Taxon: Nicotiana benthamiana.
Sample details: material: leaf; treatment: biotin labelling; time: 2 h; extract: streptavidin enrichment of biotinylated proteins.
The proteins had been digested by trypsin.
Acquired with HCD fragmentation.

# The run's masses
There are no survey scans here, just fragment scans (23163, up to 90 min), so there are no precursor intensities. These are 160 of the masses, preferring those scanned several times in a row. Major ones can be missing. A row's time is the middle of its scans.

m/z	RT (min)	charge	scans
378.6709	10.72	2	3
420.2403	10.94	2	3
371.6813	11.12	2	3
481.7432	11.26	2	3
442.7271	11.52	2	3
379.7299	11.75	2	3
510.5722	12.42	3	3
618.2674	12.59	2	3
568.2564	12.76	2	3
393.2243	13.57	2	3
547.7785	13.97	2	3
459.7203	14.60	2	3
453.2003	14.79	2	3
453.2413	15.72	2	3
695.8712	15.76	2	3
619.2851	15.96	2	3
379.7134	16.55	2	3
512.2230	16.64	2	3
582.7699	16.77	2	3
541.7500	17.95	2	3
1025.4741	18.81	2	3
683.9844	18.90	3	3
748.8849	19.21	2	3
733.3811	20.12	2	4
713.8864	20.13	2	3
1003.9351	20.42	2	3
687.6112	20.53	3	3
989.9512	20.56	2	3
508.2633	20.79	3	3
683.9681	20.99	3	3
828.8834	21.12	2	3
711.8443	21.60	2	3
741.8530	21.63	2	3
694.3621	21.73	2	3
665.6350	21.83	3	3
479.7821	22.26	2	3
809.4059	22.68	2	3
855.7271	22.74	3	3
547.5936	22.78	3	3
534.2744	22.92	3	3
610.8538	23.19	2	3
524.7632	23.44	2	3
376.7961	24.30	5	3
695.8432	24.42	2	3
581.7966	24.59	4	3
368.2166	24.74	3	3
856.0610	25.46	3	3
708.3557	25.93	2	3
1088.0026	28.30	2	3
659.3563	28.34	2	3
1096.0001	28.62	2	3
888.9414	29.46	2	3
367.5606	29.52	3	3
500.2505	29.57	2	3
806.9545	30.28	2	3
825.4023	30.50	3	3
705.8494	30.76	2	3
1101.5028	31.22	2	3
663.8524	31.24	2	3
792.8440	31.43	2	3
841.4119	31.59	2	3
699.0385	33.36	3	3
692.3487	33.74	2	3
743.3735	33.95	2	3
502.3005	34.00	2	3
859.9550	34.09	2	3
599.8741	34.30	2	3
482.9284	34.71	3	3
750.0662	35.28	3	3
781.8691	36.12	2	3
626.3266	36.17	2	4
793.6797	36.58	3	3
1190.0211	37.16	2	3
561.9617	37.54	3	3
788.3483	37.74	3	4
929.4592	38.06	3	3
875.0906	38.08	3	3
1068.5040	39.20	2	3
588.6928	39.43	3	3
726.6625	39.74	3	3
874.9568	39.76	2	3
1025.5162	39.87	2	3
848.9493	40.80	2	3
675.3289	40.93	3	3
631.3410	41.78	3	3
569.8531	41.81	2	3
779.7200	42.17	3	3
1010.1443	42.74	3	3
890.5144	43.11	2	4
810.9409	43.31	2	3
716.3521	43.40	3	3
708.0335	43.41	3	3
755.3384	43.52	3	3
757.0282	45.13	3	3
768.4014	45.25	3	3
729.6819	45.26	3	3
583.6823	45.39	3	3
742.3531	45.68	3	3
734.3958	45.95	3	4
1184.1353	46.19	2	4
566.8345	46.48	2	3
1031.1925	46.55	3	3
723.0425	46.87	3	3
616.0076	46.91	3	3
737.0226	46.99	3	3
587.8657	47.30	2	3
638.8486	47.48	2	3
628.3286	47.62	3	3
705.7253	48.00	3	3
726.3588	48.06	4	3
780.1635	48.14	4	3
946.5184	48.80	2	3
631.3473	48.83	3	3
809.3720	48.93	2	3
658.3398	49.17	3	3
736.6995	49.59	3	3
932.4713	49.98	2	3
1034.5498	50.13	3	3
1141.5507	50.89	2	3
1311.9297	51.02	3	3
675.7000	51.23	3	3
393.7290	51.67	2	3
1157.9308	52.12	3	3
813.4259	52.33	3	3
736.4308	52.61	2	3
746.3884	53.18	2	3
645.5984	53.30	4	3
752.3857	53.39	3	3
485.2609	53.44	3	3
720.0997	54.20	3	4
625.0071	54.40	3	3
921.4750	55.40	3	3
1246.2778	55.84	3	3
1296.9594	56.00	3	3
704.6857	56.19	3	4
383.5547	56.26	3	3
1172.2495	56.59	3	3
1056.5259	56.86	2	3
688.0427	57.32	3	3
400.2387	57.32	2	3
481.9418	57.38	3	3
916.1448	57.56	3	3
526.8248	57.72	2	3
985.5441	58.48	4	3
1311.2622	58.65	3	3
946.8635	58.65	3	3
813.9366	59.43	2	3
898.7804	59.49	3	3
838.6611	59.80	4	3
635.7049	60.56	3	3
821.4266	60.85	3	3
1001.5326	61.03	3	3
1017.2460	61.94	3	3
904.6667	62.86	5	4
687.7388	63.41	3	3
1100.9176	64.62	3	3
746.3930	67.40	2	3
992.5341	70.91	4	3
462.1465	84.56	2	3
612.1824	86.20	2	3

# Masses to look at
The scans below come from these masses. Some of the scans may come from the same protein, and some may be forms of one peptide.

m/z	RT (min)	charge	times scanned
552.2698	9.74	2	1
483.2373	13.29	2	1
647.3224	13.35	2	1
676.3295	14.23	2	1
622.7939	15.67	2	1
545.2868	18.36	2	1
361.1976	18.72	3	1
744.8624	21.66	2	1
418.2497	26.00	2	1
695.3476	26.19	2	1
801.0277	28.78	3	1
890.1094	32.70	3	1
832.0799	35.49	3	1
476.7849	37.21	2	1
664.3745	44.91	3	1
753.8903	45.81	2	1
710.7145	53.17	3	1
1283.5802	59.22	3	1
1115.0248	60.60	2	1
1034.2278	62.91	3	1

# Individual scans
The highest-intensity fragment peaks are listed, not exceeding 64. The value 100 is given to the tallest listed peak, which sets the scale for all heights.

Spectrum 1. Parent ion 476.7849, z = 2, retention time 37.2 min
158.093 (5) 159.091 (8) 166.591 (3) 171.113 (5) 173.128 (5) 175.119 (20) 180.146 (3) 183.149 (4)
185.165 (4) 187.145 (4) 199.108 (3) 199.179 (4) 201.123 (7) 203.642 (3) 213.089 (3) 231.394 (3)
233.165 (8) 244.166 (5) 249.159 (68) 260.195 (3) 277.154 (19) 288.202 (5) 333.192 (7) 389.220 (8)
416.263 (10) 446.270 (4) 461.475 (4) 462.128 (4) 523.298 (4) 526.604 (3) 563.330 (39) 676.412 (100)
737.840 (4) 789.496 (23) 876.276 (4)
Proposed sequence: YLLFQLR [firm, 99%]
From: Protein TIC 214 (TIC214, Q3C1P6, Nicotiana sylvestris)
Assigned peaks: 175.119 -> y1; 288.202 -> y2; 416.263 -> y3; 563.330 -> y4; 676.412 -> y5; 789.496 -> y6; 277.154 -> b2; 158.093 -> y1-NH3; 249.159 -> a2; 389.220 -> LFQ internal

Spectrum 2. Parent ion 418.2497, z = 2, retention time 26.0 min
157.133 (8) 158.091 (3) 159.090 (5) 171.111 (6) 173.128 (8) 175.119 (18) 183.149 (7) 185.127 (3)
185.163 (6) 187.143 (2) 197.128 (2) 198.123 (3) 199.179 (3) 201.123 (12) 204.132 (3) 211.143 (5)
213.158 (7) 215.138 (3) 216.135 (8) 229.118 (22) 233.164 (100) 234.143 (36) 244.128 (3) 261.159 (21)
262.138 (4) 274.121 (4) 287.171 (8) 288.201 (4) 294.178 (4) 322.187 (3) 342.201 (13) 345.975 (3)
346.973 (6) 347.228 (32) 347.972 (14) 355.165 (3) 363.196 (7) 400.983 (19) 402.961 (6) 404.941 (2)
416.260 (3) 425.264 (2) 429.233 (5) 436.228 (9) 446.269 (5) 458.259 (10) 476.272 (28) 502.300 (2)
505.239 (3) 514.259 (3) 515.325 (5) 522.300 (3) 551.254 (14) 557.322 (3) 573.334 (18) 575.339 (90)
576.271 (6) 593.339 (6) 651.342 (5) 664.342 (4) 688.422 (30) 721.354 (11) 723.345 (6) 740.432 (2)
Proposed sequence: FLVELSK [good, 85%]
From: T-complex protein 1 subunit delta (LOC104243665, A0A1U7Y5F3, Nicotiana sylvestris)
Assigned peaks: 234.143 -> y2; 347.228 -> y3; 476.272 -> y4; 575.339 -> y5; 688.422 -> y6; 261.159 -> b2; 216.135 -> y2-H2O; 458.259 -> y4-H2O; 557.322 -> y5-H2O; 233.164 -> a2; 173.128 -> LS-CO internal; 185.163 -> LV-CO internal; 201.123 -> LS internal; 213.158 -> LV internal; 229.118 -> VE internal; 342.201 -> LVE internal; 429.233 -> VELS internal

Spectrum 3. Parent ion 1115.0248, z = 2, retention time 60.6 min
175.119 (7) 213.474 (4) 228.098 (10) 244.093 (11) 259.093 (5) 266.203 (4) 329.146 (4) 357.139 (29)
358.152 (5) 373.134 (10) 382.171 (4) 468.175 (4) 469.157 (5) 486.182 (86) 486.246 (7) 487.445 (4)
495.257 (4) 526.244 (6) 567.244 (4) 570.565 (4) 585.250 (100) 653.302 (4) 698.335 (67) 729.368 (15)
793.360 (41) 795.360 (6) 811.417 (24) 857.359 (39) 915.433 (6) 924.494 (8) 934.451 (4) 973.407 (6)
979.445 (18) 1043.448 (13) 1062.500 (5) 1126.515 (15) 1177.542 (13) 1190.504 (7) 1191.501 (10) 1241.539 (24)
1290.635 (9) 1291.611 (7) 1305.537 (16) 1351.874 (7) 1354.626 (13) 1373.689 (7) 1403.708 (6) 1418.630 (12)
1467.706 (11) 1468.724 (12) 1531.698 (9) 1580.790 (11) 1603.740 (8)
Proposed sequence: [+42.0106]-ANEEVILLDFWPSM[+15.9949]FGM[+15.9949]R [firm, 99%]
From: Probable glutathione S-transferase (Q03666, Nicotiana tabacum) (or a close relative)
Assigned peaks: 175.119 -> y1; 526.244 -> y4; 857.359 -> y7; 1043.448 -> y8; 1190.504 -> y9; 1305.537 -> y10; 1418.630 -> y11; 1531.698 -> y12; 228.098 -> b2; 357.139 -> b3; 486.182 -> b4; 585.250 -> b5; 698.335 -> b6; 811.417 -> b7; 924.494 -> b8; 793.360 -> y7-CH4SO; 979.445 -> y8-CH4SO; 1126.515 -> y9-CH4SO; 1241.539 -> y10-CH4SO; 1354.626 -> y11-CH4SO; 1467.706 -> y12-CH4SO; 1580.790 -> y13-CH4SO; 468.175 -> b4-H2O; 469.157 -> b4-NH3; 567.244 -> b5-H2O; 329.146 -> a3; 244.093 -> NE internal; 259.093 -> EE internal; 373.134 -> NEE internal; 1191.501 -> y9 isotope

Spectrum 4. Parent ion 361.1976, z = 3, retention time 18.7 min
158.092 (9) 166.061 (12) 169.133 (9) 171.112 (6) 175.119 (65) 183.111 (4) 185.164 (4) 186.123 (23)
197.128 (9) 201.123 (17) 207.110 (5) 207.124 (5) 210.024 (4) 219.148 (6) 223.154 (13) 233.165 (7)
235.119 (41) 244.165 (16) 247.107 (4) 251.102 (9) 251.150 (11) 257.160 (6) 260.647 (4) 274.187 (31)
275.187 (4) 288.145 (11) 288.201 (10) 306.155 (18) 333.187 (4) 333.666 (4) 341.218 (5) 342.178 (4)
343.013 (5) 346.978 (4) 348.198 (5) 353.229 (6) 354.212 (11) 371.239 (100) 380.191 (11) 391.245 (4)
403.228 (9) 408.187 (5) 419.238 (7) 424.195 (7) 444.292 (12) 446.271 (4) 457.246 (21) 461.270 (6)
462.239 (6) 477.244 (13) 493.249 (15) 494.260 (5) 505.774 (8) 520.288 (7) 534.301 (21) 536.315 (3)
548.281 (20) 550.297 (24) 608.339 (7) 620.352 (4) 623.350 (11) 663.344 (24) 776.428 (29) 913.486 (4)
Proposed sequence: APHIEYPVR [firm, 99%]
From: Transmembrane 9 superfamily member (LOC104225595, A0A1U7W6T4, Nicotiana sylvestris)
Assigned peaks: 175.119 -> y1; 274.187 -> y2; 371.239 -> y3; 186.123 -> y3^2+; 534.301 -> y4; 663.344 -> y5; 776.428 -> y6; 913.486 -> y7; 457.246 -> y7^2+; 505.774 -> y8^2+; 306.155 -> b3; 419.238 -> b4; 548.281 -> b5; 158.092 -> y1-NH3; 257.160 -> y2-NH3; 353.229 -> y3-H2O; 354.212 -> y3-NH3; 288.145 -> b3-H2O; 391.245 -> a4; 520.288 -> a5; 169.133 -> PV-CO internal; 197.128 -> PV internal; 207.124 -> PH-CO internal; 223.154 -> HI-CO internal; 235.119 -> PH internal; 251.150 -> HI internal; 380.191 -> HIE internal; 477.244 -> PHIE internal

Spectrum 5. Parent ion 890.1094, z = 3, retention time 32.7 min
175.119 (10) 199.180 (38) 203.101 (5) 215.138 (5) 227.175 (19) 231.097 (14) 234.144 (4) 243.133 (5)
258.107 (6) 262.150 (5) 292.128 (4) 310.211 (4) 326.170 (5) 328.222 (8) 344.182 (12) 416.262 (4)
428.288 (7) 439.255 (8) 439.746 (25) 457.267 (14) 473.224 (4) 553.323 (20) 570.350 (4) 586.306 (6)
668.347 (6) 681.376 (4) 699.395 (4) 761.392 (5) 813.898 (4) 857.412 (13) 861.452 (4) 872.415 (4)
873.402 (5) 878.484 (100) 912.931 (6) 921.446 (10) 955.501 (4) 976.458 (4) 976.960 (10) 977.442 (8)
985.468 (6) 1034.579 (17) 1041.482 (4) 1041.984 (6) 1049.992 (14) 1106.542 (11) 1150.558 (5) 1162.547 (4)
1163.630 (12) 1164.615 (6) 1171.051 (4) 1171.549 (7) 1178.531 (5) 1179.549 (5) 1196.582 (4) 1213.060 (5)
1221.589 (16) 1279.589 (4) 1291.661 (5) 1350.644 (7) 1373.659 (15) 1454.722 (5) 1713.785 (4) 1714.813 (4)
Proposed sequence: LITELEQQSGDYQEGVPLDHQIR [firm, 99%]
From: Protein TIC 214 (TIC214, Q3C1P6, Nicotiana sylvestris)
Assigned peaks: 175.119 -> y1; 416.262 -> y3; 553.323 -> y4; 668.347 -> y5; 878.484 -> y7; 439.746 -> y7^2+; 1034.579 -> y9; 1163.630 -> y10; 1291.661 -> y11; 1454.722 -> y12; 813.898 -> y14^2+; 1713.785 -> y15; 857.412 -> y15^2+; 921.446 -> y16^2+; 985.468 -> y17^2+; 1049.992 -> y18^2+; 1106.542 -> y19^2+; 1171.051 -> y20^2+; 1221.589 -> y21^2+; 227.175 -> b2; 328.222 -> b3; 457.267 -> b4; 570.350 -> b5; 699.395 -> b6; 955.501 -> b8; 326.170 -> y5-NH3^2+; 861.452 -> y7-NH3; 912.931 -> y16-NH3^2+; 976.458 -> y17-H2O^2+; 976.960 -> y17-NH3^2+; 1041.482 -> y18-NH3^2+; 1162.547 -> y20-NH3^2+; 1213.060 -> y21-NH3^2+; 310.211 -> b3-H2O; 439.255 -> b4-H2O; 681.376 -> b6-H2O; 1196.582 -> b11-H2O; 199.180 -> a2; 203.101 -> TE-CO internal; 215.138 -> IT internal; 231.097 -> TE internal; 243.133 -> EL internal; 258.107 -> EQ internal; 292.128 -> YQ internal; 344.182 -> ITE internal; 473.224 -> TELE internal; 1041.984 -> y18-NH3^2+ isotope; 1171.549 -> y20^2+ isotope

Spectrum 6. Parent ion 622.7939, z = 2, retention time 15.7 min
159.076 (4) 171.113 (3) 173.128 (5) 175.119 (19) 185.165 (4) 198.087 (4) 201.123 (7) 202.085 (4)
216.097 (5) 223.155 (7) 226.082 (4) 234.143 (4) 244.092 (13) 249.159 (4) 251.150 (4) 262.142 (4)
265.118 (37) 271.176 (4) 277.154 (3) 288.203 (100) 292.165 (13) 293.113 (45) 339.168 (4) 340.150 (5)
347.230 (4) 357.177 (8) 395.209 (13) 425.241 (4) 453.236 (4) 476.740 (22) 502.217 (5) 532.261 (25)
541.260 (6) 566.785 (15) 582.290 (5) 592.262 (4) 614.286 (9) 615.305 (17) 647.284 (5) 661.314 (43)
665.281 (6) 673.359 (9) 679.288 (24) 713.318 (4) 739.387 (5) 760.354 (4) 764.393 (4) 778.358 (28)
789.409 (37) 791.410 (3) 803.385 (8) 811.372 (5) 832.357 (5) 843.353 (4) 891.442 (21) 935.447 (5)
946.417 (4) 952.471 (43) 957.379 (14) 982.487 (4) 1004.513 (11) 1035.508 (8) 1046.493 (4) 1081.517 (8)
Proposed sequence: YEYKEEDLR [firm, 99%]
From: Probable glutathione S-transferase (Q03666, Nicotiana tabacum)
Assigned peaks: 175.119 -> y1; 288.203 -> y2; 661.314 -> y5; 789.409 -> y6; 395.209 -> y6^2+; 952.471 -> y7; 476.740 -> y7^2+; 1081.517 -> y8; 541.260 -> y8^2+; 293.113 -> b2; 713.318 -> b5; 957.379 -> b7; 271.176 -> y2-NH3; 935.447 -> y7-NH3; 532.261 -> y8-H2O^2+; 265.118 -> a2; 292.165 -> YK internal; 502.217 -> KEED internal

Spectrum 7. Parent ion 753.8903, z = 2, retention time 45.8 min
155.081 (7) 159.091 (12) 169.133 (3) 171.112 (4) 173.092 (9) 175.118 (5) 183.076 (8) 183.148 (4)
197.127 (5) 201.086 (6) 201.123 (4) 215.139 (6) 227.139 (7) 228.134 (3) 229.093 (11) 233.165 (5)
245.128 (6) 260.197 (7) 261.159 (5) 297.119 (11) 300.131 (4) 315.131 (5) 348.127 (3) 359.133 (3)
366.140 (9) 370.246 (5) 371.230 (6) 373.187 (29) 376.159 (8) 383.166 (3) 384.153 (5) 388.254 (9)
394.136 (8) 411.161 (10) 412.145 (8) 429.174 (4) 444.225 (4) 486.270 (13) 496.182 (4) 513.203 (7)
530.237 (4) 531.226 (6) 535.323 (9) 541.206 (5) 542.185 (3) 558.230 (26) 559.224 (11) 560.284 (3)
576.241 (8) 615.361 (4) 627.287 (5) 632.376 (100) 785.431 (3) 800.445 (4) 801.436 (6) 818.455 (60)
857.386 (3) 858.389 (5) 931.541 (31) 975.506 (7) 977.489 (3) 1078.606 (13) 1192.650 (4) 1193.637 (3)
Proposed sequence: EANNFLWPFQLK [firm, 99%]
From: 60S ribosomal protein L7-4 (LOC104231621, A0A1U7WWG3, Nicotiana sylvestris)
Assigned peaks: 260.197 -> y2; 388.254 -> y3; 535.323 -> y4; 632.376 -> y5; 818.455 -> y6; 931.541 -> y7; 1078.606 -> y8; 1192.650 -> y9; 201.086 -> b2; 315.131 -> b3; 429.174 -> b4; 576.241 -> b5; 370.246 -> y3-H2O; 371.230 -> y3-NH3; 801.436 -> y6-NH3; 183.076 -> b2-H2O; 297.119 -> b3-H2O; 411.161 -> b4-H2O; 412.145 -> b4-NH3; 558.230 -> b5-H2O; 857.386 -> b7-H2O; 173.092 -> a2; 229.093 -> NN internal; 233.165 -> FL-CO internal; 245.128 -> PF internal; 261.159 -> FL internal; 300.131 -> ANN internal; 373.187 -> PFQ internal; 376.159 -> NNF internal; 486.270 -> PFQL internal; 159.091 -> immonium W

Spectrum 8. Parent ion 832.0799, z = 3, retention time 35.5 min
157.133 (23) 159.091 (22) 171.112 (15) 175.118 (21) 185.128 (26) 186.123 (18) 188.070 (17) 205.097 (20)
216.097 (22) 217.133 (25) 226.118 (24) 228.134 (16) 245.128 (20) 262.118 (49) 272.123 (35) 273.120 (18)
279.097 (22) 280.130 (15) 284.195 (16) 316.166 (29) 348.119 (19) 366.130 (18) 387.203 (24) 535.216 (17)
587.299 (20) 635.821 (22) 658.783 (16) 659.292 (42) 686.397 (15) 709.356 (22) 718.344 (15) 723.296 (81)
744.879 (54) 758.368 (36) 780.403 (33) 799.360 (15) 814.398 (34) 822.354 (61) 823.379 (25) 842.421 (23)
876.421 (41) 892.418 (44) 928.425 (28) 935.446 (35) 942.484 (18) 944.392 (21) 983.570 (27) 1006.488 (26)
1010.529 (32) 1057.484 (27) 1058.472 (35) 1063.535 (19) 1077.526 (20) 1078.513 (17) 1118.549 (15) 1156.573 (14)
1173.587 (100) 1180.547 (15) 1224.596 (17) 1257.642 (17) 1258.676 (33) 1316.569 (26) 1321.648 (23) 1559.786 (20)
Proposed sequence: LAEESQRPVYPFAAIVGQDEM[+15.9949]K [good, 90%]
From: Mg-protoporphyrin IX chelatase (LOC104250023, A0A1U7Z0E0, Nicotiana sylvestris)
Assigned peaks: 723.296 -> y6; 822.354 -> y7; 935.446 -> y8; 1006.488 -> y9; 1077.526 -> y10; 1224.596 -> y11; 1321.648 -> y12; 185.128 -> b2; 814.398 -> b7; 1010.529 -> b9; 1173.587 -> b10; 587.299 -> b10^2+; 635.821 -> b11^2+; 709.356 -> b12^2+; 744.879 -> b13^2+; 1559.786 -> b14; 780.403 -> b14^2+; 758.368 -> y7-CH4SO; 942.484 -> y9-CH4SO; 1257.642 -> y12-CH4SO; 1156.573 -> b10-NH3; 157.133 -> a2; 284.195 -> AIV internal; 316.166 -> PFA internal; 387.203 -> PFAA internal

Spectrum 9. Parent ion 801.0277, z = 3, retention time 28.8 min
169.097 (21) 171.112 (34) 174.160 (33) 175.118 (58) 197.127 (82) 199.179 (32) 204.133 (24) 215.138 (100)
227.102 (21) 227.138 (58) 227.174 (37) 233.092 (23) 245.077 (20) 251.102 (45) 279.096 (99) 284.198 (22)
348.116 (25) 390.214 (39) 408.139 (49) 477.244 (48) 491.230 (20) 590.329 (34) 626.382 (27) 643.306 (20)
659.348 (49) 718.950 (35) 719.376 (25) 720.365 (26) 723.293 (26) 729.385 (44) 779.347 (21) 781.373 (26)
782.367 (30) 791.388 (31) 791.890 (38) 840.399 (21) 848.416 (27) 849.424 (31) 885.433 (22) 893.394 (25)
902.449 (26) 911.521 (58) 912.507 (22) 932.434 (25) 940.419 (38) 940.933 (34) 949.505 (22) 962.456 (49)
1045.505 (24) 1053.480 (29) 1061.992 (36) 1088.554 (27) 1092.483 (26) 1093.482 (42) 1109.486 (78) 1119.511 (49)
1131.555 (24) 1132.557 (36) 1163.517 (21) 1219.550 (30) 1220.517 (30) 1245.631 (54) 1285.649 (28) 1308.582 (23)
Proposed sequence: YDELDKEAQAQM[+15.9949]NEELSGWK as its M+1 isotope [firm, 99%]
From: Transmembrane 9 superfamily member (LOC104225595, A0A1U7W6T4, Nicotiana sylvestris)
Assigned peaks: 390.214 -> y3; 477.244 -> y4; 590.329 -> y5; 719.376 -> y6; 848.416 -> y7; 962.456 -> y8; 1109.486 -> y9; 1308.582 -> y11; 940.419 -> y16^2+; 279.096 -> b2; 408.139 -> b3; 893.394 -> b7; 1092.483 -> b9; 1163.517 -> b10; 1219.550 -> y10-H2O; 1220.517 -> y10-NH3; 251.102 -> a2; 849.424 -> y7 isotope; 1093.482 -> b9 isotope

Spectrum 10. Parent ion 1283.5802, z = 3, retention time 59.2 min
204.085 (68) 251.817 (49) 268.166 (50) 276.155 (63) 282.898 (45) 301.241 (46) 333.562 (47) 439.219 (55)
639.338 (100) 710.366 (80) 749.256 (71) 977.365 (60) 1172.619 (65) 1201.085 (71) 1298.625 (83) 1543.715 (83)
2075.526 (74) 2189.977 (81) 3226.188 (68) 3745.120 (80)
Proposed sequence: DDEEIM[+15.9949]DLVDPSAPLPDWFTEQDLANYASLYEK as its M+3 isotope [good, 90%]
From: Epoxide hydrolase (EH1.1, T1VY78, Nicotiana benthamiana)
Assigned peaks: 276.155 -> y2; 439.219 -> y3; 639.338 -> y5; 710.366 -> y6; 1543.715 -> y13; 2189.977 -> y18; 749.256 -> b6; 977.365 -> b8

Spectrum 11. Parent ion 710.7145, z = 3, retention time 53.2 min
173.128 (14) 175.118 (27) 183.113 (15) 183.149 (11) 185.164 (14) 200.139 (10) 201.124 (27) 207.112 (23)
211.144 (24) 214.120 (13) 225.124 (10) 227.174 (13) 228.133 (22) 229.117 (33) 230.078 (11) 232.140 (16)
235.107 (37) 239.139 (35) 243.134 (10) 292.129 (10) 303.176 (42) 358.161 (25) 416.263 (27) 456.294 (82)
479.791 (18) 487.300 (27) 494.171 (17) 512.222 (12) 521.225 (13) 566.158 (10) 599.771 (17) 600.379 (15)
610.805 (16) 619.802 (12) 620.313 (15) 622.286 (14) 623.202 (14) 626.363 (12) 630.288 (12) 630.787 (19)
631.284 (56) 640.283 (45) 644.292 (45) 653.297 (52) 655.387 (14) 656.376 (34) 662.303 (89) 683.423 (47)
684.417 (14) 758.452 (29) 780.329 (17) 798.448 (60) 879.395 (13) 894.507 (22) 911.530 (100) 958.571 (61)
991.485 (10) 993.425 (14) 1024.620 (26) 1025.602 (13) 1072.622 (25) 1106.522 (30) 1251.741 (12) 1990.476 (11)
Proposed sequence: IDEMYQVNLILDNLPAIR [firm, 99%]
From: Transmembrane 9 superfamily member (LOC104225595, A0A1U7W6T4, Nicotiana sylvestris)
Assigned peaks: 175.118 -> y1; 456.294 -> y4; 683.423 -> y6; 798.448 -> y7; 911.530 -> y8; 1024.620 -> y9; 1251.741 -> y11; 626.363 -> y11^2+; 229.117 -> b2; 358.161 -> b3; 780.329 -> b6; 879.395 -> b7; 993.425 -> b8; 1106.522 -> b9; 894.507 -> y8-NH3; 201.124 -> a2

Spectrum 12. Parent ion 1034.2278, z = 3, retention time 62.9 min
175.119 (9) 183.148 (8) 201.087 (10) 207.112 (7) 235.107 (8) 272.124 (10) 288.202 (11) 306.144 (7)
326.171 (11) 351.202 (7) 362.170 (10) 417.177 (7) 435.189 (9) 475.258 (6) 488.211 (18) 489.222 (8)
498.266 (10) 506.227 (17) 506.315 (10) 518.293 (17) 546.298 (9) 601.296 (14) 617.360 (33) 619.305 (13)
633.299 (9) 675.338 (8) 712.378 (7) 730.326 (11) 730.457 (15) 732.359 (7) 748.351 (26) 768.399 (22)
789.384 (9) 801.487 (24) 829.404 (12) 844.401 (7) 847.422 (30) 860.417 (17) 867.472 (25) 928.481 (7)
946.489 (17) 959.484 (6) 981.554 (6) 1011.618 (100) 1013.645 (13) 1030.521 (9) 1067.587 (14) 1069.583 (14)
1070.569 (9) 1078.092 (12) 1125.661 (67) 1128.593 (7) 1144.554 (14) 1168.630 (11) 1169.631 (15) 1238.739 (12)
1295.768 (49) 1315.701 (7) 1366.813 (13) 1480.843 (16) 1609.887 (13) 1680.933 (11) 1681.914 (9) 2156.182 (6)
Proposed sequence: SFAEALEVVPYTLAENAGLNPIAIVTELR [firm, 99%]
From: T-complex protein 1 subunit delta (LOC104243665, A0A1U7Y5F3, Nicotiana sylvestris)
Assigned peaks: 175.119 -> y1; 288.202 -> y2; 518.293 -> y4; 617.360 -> y5; 730.457 -> y6; 801.487 -> y7; 1011.618 -> y9; 506.315 -> y9^2+; 1125.661 -> y10; 1238.739 -> y11; 1295.768 -> y12; 1366.813 -> y13; 1480.843 -> y14; 1609.887 -> y15; 1680.933 -> y16; 1078.092 -> y20^2+; 235.107 -> b2; 306.144 -> b3; 435.189 -> b4; 506.227 -> b5; 619.305 -> b6; 748.351 -> b7; 847.422 -> b8; 946.489 -> b9; 1069.583 -> y20-NH3^2+; 1168.630 -> y22-NH3^2+; 417.177 -> b4-H2O; 488.211 -> b5-H2O; 601.296 -> b6-H2O; 829.404 -> b8-H2O; 928.481 -> b9-H2O; 207.112 -> a2; 201.087 -> AE internal; 272.124 -> AEA internal; 362.170 -> PYT internal; 475.258 -> PYTL internal; 675.338 -> PYTLAE internal

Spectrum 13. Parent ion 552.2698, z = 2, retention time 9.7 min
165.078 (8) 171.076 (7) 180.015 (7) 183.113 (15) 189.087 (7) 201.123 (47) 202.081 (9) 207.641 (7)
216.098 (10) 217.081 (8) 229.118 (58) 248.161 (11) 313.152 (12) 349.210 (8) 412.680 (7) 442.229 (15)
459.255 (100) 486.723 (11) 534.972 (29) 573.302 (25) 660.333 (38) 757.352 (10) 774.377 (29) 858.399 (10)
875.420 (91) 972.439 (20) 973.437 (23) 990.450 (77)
Proposed sequence: IDTNSNPNTK [firm, 99%]
From: Protein TIC 214 (TIC214, Q3C1P6, Nicotiana sylvestris)
Assigned peaks: 248.161 -> y2; 459.255 -> y4; 573.302 -> y5; 660.333 -> y6; 774.377 -> y7; 875.420 -> y8; 990.450 -> y9; 229.118 -> b2; 442.229 -> y4-NH3; 757.352 -> y7-NH3; 858.399 -> y8-NH3; 972.439 -> y9-H2O; 973.437 -> y9-NH3; 486.723 -> y9-H2O^2+; 201.123 -> a2; 189.087 -> DT-CO internal; 202.081 -> NS internal; 216.098 -> TN internal; 217.081 -> DT internal; 313.152 -> PNT internal

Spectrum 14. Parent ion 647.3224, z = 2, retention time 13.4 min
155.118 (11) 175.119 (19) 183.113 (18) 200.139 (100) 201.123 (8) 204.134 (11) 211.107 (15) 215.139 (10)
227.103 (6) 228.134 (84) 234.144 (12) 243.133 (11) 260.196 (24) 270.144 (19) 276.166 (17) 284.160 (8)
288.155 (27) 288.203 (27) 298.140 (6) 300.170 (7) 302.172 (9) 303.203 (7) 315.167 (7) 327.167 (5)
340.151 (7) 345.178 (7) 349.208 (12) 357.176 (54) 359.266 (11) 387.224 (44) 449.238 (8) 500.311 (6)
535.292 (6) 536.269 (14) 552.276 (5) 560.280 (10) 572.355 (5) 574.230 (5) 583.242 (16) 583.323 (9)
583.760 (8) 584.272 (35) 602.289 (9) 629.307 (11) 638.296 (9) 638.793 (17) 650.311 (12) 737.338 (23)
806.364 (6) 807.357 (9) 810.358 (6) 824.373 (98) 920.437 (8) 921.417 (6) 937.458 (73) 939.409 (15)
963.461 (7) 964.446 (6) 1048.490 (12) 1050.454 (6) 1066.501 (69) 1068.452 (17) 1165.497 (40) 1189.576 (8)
Proposed sequence: NLEISSNSNTSK [good, 90%]
From: Protein TIC 214 (TIC214, Q3C1P6, Nicotiana sylvestris)
Assigned peaks: 234.144 -> y2; 449.238 -> y4; 536.269 -> y5; 650.311 -> y6; 737.338 -> y7; 824.373 -> y8; 937.458 -> y9; 1066.501 -> y10; 228.134 -> b2; 357.176 -> b3; 806.364 -> y8-H2O; 920.437 -> y9-NH3; 1048.490 -> y10-H2O; 211.107 -> b2-NH3; 340.151 -> b3-NH3; 200.139 -> a2; 183.113 -> IS-H2O internal; 201.123 -> IS internal; 215.139 -> LE-CO internal; 243.133 -> LE internal; 270.144 -> ISS-H2O internal; 288.155 -> ISS internal

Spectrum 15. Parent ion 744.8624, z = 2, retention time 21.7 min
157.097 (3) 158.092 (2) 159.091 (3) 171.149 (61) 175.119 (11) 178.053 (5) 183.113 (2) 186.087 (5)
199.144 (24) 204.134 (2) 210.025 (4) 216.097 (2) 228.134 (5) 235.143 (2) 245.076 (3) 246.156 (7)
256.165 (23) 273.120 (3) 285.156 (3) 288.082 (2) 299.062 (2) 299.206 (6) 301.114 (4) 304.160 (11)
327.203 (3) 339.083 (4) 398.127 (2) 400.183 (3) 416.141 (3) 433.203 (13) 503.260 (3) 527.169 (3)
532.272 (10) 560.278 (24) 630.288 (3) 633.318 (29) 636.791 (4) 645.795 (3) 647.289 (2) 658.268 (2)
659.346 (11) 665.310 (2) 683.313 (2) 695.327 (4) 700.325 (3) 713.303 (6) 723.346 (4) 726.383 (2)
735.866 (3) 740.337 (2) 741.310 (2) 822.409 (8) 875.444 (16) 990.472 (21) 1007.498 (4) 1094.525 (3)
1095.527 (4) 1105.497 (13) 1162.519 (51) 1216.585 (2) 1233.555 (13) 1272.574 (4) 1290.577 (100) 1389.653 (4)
Proposed sequence: VVGAGDDELTVEER [firm, 99%]
From: 14-3-3 a-1 protein (14-3-3 a-1, Q75ZE5, Nicotiana tabacum)
Assigned peaks: 175.119 -> y1; 304.160 -> y2; 433.203 -> y3; 532.272 -> y4; 633.318 -> y5; 875.444 -> y7; 990.472 -> y8; 1105.497 -> y9; 1162.519 -> y10; 1233.555 -> y11; 1290.577 -> y12; 645.795 -> y12^2+; 1389.653 -> y13; 695.327 -> y13^2+; 199.144 -> b2; 256.165 -> b3; 327.203 -> b4; 158.092 -> y1-NH3; 1272.574 -> y12-H2O; 636.791 -> y12-H2O^2+; 171.149 -> a2; 299.206 -> a4; 157.097 -> VG internal; 186.087 -> GAG internal; 228.134 -> VGA internal; 245.076 -> DE internal; 285.156 -> VGAG internal; 288.082 -> GDD internal; 301.114 -> GAGD internal

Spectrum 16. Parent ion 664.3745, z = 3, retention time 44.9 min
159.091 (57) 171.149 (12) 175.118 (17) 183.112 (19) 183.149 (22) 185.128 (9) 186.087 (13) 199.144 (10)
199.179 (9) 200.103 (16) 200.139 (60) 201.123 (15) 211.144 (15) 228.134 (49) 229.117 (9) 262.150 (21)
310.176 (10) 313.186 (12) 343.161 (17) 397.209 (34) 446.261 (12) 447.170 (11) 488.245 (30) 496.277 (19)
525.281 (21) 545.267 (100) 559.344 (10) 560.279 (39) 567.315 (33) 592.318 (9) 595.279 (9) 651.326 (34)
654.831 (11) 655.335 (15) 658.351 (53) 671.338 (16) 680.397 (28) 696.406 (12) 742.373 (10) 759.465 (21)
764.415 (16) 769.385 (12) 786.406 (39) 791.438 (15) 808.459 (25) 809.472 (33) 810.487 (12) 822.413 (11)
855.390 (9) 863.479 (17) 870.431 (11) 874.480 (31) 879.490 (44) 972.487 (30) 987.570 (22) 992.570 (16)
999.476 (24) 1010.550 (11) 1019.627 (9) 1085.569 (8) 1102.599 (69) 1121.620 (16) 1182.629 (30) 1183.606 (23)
Proposed sequence: VVGQALAGIPLWQLGPESR [firm, 99%]
From: Uncharacterized protein LOC107760560 (LOC107760560, A0A1S3X344, Nicotiana tabacum)
Assigned peaks: 175.118 -> y1; 262.150 -> y2; 488.245 -> y4; 545.267 -> y5; 658.351 -> y6; 786.406 -> y7; 972.487 -> y8; 1085.569 -> y9; 1182.629 -> y10; 199.144 -> b2; 696.406 -> b8; 1019.627 -> b11; 769.385 -> y7-NH3; 171.149 -> a2; 313.186 -> QAL internal; 525.281 -> PLWQ internal; 159.091 -> immonium W
Further peaks fit a co-eluting peptide: AGVSDLGAAQELAQLAVSYK [z=3] - 228.134 -> b3; 310.176 -> y2; 397.209 -> y3; 496.277 -> y4; 567.315 -> y5; 671.338 -> b8; 680.397 -> y6; 742.373 -> b9; 808.459 -> y7; 870.431 -> b10; 879.490 -> y8; 992.570 -> y9; 999.476 -> b11; 1121.620 -> y10

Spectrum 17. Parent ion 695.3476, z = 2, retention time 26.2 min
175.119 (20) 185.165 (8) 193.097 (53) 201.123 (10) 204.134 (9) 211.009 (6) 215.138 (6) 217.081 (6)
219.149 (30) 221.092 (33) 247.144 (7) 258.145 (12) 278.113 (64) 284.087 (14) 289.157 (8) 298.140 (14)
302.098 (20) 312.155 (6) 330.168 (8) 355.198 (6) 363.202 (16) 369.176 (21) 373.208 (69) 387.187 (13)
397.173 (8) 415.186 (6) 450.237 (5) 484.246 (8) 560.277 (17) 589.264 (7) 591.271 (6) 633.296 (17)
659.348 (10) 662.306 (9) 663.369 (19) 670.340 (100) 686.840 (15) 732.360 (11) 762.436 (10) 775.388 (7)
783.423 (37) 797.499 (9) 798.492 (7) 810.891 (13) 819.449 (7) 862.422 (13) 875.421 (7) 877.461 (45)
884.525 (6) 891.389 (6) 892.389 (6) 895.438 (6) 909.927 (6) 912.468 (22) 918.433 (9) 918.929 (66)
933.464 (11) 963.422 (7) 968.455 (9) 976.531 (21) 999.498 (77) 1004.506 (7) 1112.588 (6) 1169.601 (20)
Proposed sequence: GYGLSELPAEPEK [firm, 99%]
From: Epoxide hydrolase (EH1.1, T1VY78, Nicotiana benthamiana)
Assigned peaks: 373.208 -> y3; 670.340 -> y6; 783.423 -> y7; 912.468 -> y8; 999.498 -> y9; 1112.588 -> y10; 1169.601 -> y11; 221.092 -> b2; 278.113 -> b3; 258.145 -> y2-H2O; 355.198 -> y3-H2O; 895.438 -> y8-NH3; 589.264 -> b6-H2O; 193.097 -> a2; 686.840 -> p-NH3^2+; 201.123 -> LS internal; 217.081 -> SE internal; 298.140 -> PAE internal; 312.155 -> LSE-H2O internal; 330.168 -> LSE internal; 387.187 -> GLSE internal

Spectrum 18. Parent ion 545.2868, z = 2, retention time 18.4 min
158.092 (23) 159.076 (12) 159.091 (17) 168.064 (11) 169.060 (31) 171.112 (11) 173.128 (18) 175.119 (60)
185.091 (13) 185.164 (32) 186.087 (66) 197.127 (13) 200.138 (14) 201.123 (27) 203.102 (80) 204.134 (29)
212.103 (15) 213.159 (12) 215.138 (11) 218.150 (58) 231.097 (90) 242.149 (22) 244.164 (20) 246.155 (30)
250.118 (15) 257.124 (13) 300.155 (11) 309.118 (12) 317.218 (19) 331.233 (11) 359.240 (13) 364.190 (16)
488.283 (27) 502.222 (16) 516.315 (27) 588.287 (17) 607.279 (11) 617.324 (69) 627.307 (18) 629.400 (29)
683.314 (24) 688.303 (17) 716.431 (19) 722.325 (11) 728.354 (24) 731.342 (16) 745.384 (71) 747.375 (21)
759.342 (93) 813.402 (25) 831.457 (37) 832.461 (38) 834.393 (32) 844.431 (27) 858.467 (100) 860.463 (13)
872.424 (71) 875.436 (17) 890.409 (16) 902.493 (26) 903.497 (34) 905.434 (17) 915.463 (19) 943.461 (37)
Proposed sequence: RSEEWALAK [good, 85%]
From: a variant or close relative of 60S ribosomal protein L7-4 (LOC104231621, A0A1U7WWG3, Nicotiana sylvestris)
Assigned peaks: 218.150 -> y2; 331.233 -> y3; 502.222 -> b4; 688.303 -> b5; 759.342 -> b6; 872.424 -> b7; 943.461 -> b8; 200.138 -> y2-H2O; 201.123 -> y2-NH3; 915.463 -> y8-H2O; 731.342 -> a6; 844.431 -> a7; 159.091 -> immonium W
Further peaks fit a co-eluting peptide: TELQEEIAR [z=2] - 175.119 -> y1; 231.097 -> b2; 246.155 -> y2; 359.240 -> y3; 488.283 -> y4; 617.324 -> y5; 745.384 -> y6; 858.467 -> y7

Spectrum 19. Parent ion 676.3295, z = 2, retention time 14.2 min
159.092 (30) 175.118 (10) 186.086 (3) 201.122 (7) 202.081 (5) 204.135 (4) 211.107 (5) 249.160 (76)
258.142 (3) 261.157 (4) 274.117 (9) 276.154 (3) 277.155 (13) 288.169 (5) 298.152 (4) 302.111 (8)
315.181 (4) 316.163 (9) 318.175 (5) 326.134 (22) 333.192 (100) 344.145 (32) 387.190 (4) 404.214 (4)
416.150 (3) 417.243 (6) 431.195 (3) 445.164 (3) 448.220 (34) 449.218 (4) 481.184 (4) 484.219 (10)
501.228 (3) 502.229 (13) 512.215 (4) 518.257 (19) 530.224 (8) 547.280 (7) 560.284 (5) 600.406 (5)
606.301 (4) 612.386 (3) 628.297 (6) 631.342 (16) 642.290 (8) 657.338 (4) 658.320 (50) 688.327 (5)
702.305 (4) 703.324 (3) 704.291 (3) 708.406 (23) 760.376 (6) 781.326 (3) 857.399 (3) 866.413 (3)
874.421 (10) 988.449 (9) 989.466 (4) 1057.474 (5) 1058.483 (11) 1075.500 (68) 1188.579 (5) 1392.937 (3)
Proposed sequence: YISNNEINQEK [firm, 99%]
From: Protein TIC 214 (TIC214, Q3C1P6, Nicotiana sylvestris)
Assigned peaks: 276.154 -> y2; 404.214 -> y3; 518.257 -> y4; 631.342 -> y5; 760.376 -> y6; 874.421 -> y7; 1075.500 -> y9; 1188.579 -> y10; 277.155 -> b2; 258.142 -> y2-H2O; 387.190 -> y3-NH3; 501.228 -> y4-NH3; 857.399 -> y7-NH3; 1057.474 -> y9-H2O; 704.291 -> b6-NH3; 1058.483 -> b9-H2O; 249.160 -> a2; 445.164 -> SNNE internal

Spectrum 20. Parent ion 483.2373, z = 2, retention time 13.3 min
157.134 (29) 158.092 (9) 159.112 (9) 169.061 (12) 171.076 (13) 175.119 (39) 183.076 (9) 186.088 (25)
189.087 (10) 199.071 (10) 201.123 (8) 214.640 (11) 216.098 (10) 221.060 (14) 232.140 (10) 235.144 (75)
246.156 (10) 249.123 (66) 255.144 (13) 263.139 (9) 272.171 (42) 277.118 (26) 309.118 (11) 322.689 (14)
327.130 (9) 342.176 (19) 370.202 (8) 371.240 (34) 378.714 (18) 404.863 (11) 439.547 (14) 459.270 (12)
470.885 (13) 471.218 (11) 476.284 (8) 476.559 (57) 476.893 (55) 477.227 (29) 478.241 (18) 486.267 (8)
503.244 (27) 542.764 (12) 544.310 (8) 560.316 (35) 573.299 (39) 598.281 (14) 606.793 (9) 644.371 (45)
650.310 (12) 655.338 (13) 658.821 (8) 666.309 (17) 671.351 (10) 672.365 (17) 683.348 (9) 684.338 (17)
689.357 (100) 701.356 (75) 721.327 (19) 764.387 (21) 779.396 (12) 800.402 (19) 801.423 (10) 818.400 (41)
Proposed sequence: FEETNVAR [firm, 99%]
From: Transmembrane 9 superfamily member (LOC104225595, A0A1U7W6T4, Nicotiana sylvestris)
Assigned peaks: 175.119 -> y1; 246.156 -> y2; 459.270 -> y4; 560.316 -> y5; 689.357 -> y6; 818.400 -> y7; 277.118 -> b2; 158.092 -> y1-NH3; 671.351 -> y6-H2O; 249.123 -> a2

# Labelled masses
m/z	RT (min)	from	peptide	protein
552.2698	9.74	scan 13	IDTNSNPNTK	TIC214
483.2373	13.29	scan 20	FEETNVAR	Transmembrane 9 superfamily member (A0A1U7W6T4)
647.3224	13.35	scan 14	NLEISSNSNTSK	TIC214
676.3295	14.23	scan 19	YISNNEINQEK	TIC214
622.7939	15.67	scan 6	YEYKEEDLR	Probable glutathione S-transferase (Q03666)
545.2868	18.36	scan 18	RSEEWALAK	a variant or close relative of 60S ribosomal protein L7-4 (A0A1U7WWG3)
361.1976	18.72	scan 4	APHIEYPVR	Transmembrane 9 superfamily member (A0A1U7W6T4)
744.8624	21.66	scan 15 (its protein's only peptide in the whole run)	VVGAGDDELTVEER	14-3-3 a-1 (rests on one peptide)
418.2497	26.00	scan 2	FLVELSK	T-complex protein 1 subunit delta (A0A1U7Y5F3)
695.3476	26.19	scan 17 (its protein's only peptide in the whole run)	GYGLSELPAEPEK	EH1.1 (rests on one peptide)
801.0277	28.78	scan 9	YDELDKEAQAQM[+15.9949]NEELSGWK as its M+1 isotope	Transmembrane 9 superfamily member (A0A1U7W6T4)
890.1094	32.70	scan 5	LITELEQQSGDYQEGVPLDHQIR	TIC214
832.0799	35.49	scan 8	LAEESQRPVYPFAAIVGQDEM[+15.9949]K	Mg-protoporphyrin IX chelatase (A0A1U7Z0E0)
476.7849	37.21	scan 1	YLLFQLR	TIC214
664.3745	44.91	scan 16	VVGQALAGIPLWQLGPESR	Uncharacterized protein LOC107760560 (A0A1S3X344)
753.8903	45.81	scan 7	EANNFLWPFQLK	60S ribosomal protein L7-4 (A0A1U7WWG3)
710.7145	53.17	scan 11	IDEMYQVNLILDNLPAIR	Transmembrane 9 superfamily member (A0A1U7W6T4)
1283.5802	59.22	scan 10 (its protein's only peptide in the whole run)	DDEEIM[+15.9949]DLVDPSAPLPDWFTEQDLANYASLYEK as its M+3 isotope	EH1.1 (rests on one peptide)
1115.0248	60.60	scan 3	[+42.0106]-ANEEVILLDFWPSM[+15.9949]FGM[+15.9949]R	Probable glutathione S-transferase (Q03666) (or a close relative)
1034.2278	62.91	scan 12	SFAEALEVVPYTLAENAGLNPIAIVTELR	T-complex protein 1 subunit delta (A0A1U7Y5F3)

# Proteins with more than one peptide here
- Scans 1, 5, 13, 14 and 19: 5 peptides of Protein TIC 214 (TIC214, Q3C1P6, Nicotiana sylvestris). These scans cover residues 660-682, 1185-1195, 1399-1410, 1464-1473 and 1659-1665 of its 1901 residues.
- Scans 2 and 12: 2 peptides of T-complex protein 1 subunit delta (LOC104243665, A0A1U7Y5F3, Nicotiana sylvestris). These scans cover residues 87-93 and 452-480 of its 538 residues.
- Scans 3 and 6: 2 peptides of Probable glutathione S-transferase (Q03666, Nicotiana tabacum). These scans cover residues 2-19 and 31-39 of its 221 residues. 1 of the peptides could also come from a close relative.
- Scans 4, 9, 11 and 20: 4 peptides of Transmembrane 9 superfamily member (LOC104225595, A0A1U7W6T4, Nicotiana sylvestris). These scans cover residues 122-139, 178-185, 322-341 and 490-498 of its 657 residues.
- Scans 7 and 18: 2 peptides of 60S ribosomal protein L7-4 (LOC104231621, A0A1U7WWG3, Nicotiana sylvestris) or of its close relatives.
- Scans 10 and 17: 2 peptides of Epoxide hydrolase (EH1.1, T1VY78, Nicotiana benthamiana). These scans cover residues 61-73 and 186-218 of its 311 residues.